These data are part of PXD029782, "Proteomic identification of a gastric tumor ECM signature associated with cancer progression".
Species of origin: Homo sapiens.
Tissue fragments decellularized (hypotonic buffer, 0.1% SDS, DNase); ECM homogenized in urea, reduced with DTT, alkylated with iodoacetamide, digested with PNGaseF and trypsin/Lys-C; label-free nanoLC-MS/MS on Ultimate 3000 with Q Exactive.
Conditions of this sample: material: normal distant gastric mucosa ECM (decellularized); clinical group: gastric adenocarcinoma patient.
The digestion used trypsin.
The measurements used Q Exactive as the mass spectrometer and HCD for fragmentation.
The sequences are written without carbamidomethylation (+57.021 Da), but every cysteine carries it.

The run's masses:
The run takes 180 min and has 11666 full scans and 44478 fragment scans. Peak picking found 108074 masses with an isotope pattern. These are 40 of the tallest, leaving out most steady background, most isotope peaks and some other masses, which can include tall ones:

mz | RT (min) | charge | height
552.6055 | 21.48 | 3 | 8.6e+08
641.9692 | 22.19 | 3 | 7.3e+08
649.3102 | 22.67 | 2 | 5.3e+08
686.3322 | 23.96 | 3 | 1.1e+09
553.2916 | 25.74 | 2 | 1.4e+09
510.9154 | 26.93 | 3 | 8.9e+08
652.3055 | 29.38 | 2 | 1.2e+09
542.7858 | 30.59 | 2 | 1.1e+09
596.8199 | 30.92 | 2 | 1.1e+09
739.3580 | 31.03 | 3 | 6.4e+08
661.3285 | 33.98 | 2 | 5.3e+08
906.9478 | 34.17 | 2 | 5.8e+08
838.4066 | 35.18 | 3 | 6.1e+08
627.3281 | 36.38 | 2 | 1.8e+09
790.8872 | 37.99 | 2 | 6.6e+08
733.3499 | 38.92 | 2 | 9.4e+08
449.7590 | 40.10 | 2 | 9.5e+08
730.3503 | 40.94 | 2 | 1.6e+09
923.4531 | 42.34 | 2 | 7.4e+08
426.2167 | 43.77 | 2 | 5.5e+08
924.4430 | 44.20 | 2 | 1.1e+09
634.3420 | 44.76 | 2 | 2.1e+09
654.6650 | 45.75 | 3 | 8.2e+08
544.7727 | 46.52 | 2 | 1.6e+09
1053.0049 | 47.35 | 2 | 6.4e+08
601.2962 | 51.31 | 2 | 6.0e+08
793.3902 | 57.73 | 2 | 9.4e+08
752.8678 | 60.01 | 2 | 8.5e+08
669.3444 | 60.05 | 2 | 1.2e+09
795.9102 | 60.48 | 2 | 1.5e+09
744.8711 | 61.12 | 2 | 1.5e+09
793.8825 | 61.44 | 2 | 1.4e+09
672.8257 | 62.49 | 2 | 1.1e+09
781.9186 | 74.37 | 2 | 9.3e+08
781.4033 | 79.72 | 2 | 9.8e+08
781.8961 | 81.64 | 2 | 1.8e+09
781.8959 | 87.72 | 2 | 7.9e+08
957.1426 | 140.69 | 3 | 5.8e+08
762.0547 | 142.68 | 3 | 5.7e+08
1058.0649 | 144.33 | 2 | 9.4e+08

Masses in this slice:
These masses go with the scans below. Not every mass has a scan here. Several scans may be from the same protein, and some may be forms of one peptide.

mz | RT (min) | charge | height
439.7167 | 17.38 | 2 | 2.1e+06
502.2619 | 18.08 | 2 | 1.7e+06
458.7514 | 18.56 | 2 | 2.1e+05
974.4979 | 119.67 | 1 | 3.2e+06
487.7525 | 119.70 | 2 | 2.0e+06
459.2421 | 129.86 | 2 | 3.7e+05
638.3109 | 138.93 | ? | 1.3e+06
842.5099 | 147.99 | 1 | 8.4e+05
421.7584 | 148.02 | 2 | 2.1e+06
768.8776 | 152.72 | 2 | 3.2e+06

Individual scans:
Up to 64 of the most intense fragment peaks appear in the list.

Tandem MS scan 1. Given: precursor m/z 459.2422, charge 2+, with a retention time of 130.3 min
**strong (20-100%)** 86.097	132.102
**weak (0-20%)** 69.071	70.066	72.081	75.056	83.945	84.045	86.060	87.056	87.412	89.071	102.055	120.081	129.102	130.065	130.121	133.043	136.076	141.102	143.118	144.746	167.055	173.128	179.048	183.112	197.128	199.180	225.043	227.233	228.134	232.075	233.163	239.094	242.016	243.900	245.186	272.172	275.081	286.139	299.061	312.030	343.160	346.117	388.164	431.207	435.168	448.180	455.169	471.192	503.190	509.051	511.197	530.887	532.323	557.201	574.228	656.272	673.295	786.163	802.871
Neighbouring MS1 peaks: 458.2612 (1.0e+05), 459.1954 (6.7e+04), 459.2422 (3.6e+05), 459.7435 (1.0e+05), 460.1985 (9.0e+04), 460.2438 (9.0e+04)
Peptide candidates:
- ACNLDVIL - 0.95
Annotated peaks: y1 at 132.102, y2 at 245.186, b2 at 232.075, b3 at 346.117, b5 at 574.228, b6 at 673.295, b5-NH3 at 557.201, b6-NH3 at 656.272, internal-NL at 228.134, internal-CN at 275.081, internal-NLD at 343.160, internal-CNL at 388.164, internal-CNLD at 503.190, imm(V) at 72.081, imm(L/I) at 86.097, imm(N) at 87.056, imm(C(cam)) at 133.043

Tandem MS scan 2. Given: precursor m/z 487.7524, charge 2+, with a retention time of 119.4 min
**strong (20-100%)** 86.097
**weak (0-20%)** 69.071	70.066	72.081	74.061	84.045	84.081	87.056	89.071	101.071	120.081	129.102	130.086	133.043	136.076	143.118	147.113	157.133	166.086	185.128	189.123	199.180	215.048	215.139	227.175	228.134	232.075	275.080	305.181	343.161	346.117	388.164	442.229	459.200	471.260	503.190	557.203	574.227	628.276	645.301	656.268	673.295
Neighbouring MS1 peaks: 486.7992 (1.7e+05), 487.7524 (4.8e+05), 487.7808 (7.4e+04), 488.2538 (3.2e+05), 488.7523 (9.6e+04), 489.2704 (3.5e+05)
Against scan 1, this peptide measures about 57.02 Da heavier. Recurring here: that scan's b2, b3, b5 and b6. Shifted by that mass: that scan's y1 to 189.123 (y2 here).
Peptide candidates:
- ACNLDVILG - 0.99
Annotated peaks: y2 at 189.123, b2 at 232.075, b3 at 346.117, b4 at 459.200, b5 at 574.227, b6 at 673.295, b5-NH3 at 557.203, b6-NH3 at 656.268, a6 at 645.301, internal-IL-CO at 199.180, internal-IL at 227.175, internal-NL at 228.134, internal-CN at 275.080, internal-NLD at 343.161, internal-CNL at 388.164, internal-NLDV at 442.229, internal-CNLD at 503.190, imm(V) at 72.081, imm(L/I) at 86.097, imm(N) at 87.056, imm(C(cam)) at 133.043

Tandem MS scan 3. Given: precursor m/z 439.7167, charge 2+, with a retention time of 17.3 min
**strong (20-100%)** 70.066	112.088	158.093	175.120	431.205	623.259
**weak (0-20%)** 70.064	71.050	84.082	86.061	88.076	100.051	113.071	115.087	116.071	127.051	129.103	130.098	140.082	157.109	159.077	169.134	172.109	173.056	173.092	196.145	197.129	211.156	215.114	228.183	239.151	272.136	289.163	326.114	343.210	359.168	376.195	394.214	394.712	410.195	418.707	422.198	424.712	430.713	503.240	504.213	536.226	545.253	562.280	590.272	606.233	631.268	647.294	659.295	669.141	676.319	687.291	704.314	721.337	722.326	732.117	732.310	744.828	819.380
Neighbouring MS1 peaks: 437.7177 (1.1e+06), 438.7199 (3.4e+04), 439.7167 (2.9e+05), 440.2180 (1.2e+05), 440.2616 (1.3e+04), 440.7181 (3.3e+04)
Peptide candidates:
- RVSCSGGR - 0.99
Annotated peaks: y1 at 175.120, y3 at 289.163, y4 at 376.195, y5 at 536.226, y6 at 623.259, y7 at 722.326, b3 at 343.210, b4 at 503.240, b5 at 590.272, b6 at 647.294, b7 at 704.314, y1-H2O at 157.109, y1-NH3 at 158.093, y2-NH3 at 215.114, y3-NH3 at 272.136, y4-NH3 at 359.168, y6-NH3 at 606.233, b2-NH3 at 239.151, b7-NH3 at 687.291, a2 at 228.183, a5 at 562.280, a7 at 676.319, p-H2O^2+ at 430.713, p-NH3^2+ at 431.205, imm(R-NH3) at 112.088

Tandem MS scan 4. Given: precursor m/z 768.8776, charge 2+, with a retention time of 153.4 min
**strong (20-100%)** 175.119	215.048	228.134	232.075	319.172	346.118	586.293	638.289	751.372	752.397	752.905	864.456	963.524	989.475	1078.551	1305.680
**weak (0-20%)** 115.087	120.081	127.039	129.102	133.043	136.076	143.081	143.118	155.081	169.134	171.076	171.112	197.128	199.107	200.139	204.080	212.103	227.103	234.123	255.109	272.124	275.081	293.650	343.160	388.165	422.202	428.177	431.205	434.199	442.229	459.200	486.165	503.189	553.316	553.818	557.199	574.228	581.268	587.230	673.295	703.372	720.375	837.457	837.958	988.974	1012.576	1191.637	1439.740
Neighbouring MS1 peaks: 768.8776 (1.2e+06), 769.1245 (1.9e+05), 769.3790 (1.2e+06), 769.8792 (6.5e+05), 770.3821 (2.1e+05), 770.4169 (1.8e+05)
Relative to scan 2, the neutral mass is about 562.25 Da heavier. Shared peaks include scan 2's b2, b3, b4, b5 and b6. Shifted by that mass: that scan's y2 to 751.372 (y7 here).
Peptide candidates:
- ACNLDVILGFDGSR - 0.99
Annotated peaks: y1 at 175.119, y3 at 319.172, y4 at 434.199, y5 at 581.268, y6 at 638.289, y7 at 751.372, y8 at 864.456, y9 at 963.524, y10 at 1078.551, y11 at 1191.637, y12 at 1305.680, b2 at 232.075, b3 at 346.118, b4 at 459.200, b5 at 574.228, b6 at 673.295, b5-NH3 at 557.199, a2 at 204.080, a4 at 431.205, internal-LG-CO at 143.118, internal-LG at 171.112, internal-NL-CO at 200.139, internal-NL at 228.134, internal-CN at 275.081, internal-NLD at 343.160, internal-CNL at 388.165, internal-NLDV at 442.229, internal-CNLD at 503.189, imm(F) at 120.081, imm(C(cam)) at 133.043

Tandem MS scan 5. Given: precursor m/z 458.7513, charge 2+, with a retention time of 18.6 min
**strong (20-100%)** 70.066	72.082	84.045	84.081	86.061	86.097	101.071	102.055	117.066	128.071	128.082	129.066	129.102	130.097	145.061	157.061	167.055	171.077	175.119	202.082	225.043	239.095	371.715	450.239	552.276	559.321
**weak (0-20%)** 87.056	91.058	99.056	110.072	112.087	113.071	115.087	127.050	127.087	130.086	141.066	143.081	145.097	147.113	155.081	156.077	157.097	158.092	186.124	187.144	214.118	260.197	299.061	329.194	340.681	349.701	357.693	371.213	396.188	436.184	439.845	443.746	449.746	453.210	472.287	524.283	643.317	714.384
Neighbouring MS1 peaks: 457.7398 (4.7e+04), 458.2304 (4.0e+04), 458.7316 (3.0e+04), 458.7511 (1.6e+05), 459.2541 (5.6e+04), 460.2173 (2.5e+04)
Peptide candidates:
- SGGRSPTVR - 0.99
Annotated peaks: y1 at 175.119, y4 at 472.287, y5 at 559.321, b2 at 145.061, b3 at 202.082, b7 at 643.317, y1-NH3 at 158.092, y6-NH3^2+ at 349.701, b2-H2O at 127.050, a2 at 117.066, p-H2O^2+ at 449.746, p-NH3^2+ at 450.239, imm(P) at 70.066, imm(V) at 72.082, imm(R-NH3) at 112.087

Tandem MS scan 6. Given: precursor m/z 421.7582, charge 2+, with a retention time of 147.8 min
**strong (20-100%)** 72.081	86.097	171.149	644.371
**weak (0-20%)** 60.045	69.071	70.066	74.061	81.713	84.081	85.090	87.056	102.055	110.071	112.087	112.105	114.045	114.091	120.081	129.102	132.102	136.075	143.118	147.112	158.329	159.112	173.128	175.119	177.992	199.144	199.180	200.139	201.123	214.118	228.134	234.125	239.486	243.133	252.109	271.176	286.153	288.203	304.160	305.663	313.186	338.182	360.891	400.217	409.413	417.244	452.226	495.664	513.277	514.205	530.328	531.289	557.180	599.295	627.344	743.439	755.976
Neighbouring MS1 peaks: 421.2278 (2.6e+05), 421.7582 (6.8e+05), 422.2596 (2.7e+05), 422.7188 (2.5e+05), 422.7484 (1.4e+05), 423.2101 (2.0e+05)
Peptide candidates:
- VVNLERL - 0.99
Annotated peaks: y1 at 132.102, y2 at 288.203, y3 at 417.244, y4 at 530.328, y5 at 644.371, y6 at 743.439, b2 at 199.144, b3 at 313.186, y1-H2O at 114.091, y2-NH3 at 271.176, y3-NH3 at 400.217, y5-NH3 at 627.344, a2 at 171.149, internal-NL-CO at 200.139, internal-VN at 214.118, internal-NL at 228.134, internal-LE at 243.133, internal-ER at 286.153, internal-NLER at 513.277, imm(V) at 72.081, imm(L/I) at 86.097, imm(N) at 87.056, imm(E) at 102.055, imm(R-NH3) at 112.087

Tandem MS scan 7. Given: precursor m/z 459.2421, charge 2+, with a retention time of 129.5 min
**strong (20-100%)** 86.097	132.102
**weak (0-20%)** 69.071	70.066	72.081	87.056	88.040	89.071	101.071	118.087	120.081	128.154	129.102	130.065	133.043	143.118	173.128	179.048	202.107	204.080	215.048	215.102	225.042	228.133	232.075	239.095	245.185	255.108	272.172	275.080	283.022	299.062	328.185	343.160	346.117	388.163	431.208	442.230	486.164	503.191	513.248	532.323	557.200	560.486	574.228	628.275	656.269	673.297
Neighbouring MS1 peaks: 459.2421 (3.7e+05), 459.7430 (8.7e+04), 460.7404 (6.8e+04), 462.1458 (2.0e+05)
Same precursor as scan 1. Shared peaks include that scan's b2, b3, b5, b6, y1 and y2.
Peptide candidates:
- ACNLDVIL - 0.95
Annotated peaks: y1 at 132.102, y2 at 245.185, b2 at 232.075, b3 at 346.117, b5 at 574.228, b6 at 673.297, b5-NH3 at 557.200, b6-NH3 at 656.269, a2 at 204.080, internal-DV at 215.102, internal-NL at 228.133, internal-CN at 275.080, internal-LDV at 328.185, internal-NLD at 343.160, internal-CNL at 388.163, internal-NLDV at 442.230, internal-CNLD at 503.191, imm(V) at 72.081, imm(L/I) at 86.097, imm(N) at 87.056, imm(D) at 88.040, imm(C(cam)) at 133.043

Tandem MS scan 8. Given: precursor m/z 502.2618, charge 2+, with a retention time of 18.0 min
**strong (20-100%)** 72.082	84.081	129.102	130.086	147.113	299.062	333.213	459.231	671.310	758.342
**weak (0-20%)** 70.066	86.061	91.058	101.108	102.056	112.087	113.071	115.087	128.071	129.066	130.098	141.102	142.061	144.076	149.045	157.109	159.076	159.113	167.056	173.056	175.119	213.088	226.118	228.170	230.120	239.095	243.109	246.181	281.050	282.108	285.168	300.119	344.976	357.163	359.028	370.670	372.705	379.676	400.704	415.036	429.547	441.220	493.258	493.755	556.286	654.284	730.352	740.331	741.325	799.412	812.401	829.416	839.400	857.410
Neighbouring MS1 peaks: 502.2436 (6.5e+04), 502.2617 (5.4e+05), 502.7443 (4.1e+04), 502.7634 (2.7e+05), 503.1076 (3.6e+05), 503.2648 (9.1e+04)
Peptide candidates:
- RQSSPDSVK - 0.99
Annotated peaks: y1 at 147.113, y2 at 246.181, y3 at 333.213, b2 at 285.168, b4 at 459.231, b4^2+ at 230.120, b5 at 556.286, b6 at 671.310, b7 at 758.342, b7^2+ at 379.676, b8 at 857.410, y1-H2O at 129.102, y1-NH3 at 130.086, y2-H2O at 228.170, b4-H2O at 441.220, b6-NH3 at 654.284, b7-H2O at 740.331, b7-H2O^2+ at 370.670, b8-H2O at 839.400, a7 at 730.352, a8 at 829.416, p-H2O^2+ at 493.258, internal-PD at 213.088, internal-SPD-H2O at 282.108, internal-SPD at 300.119, imm(P) at 70.066, imm(V) at 72.082, imm(K-NH3) at 84.081, imm(K) at 101.108, imm(R-NH3) at 112.087, p-H2O^2+ 13C at 493.755

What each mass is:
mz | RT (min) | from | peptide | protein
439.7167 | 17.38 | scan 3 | RVSCSGGR | COL6A3
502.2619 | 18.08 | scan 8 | RQSSPDSVK | COL6A3
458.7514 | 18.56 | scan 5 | SGGRSPTVR | COL6A3
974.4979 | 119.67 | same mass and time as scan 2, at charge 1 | ACNLDVILG | COL6A3
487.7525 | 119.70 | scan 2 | ACNLDVILG | COL6A3
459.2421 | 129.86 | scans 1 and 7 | ACNLDVIL | COL6A3
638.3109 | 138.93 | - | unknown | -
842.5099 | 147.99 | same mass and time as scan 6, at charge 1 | VVNLERL | COL6A3
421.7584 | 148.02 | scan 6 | VVNLERL | COL6A3
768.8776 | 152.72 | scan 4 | ACNLDVILGFDGSR | COL6A3

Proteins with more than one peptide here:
- Scans 1, 2, 3, 4, 5, 6, 7 and 8: 7 peptides of Collagen alpha-3(VI) chain (COL6A3, P12111). These scans cover residues 1834-1847, 1874-1886, 1938-1946 and 1985-1991 of its 3177 residues.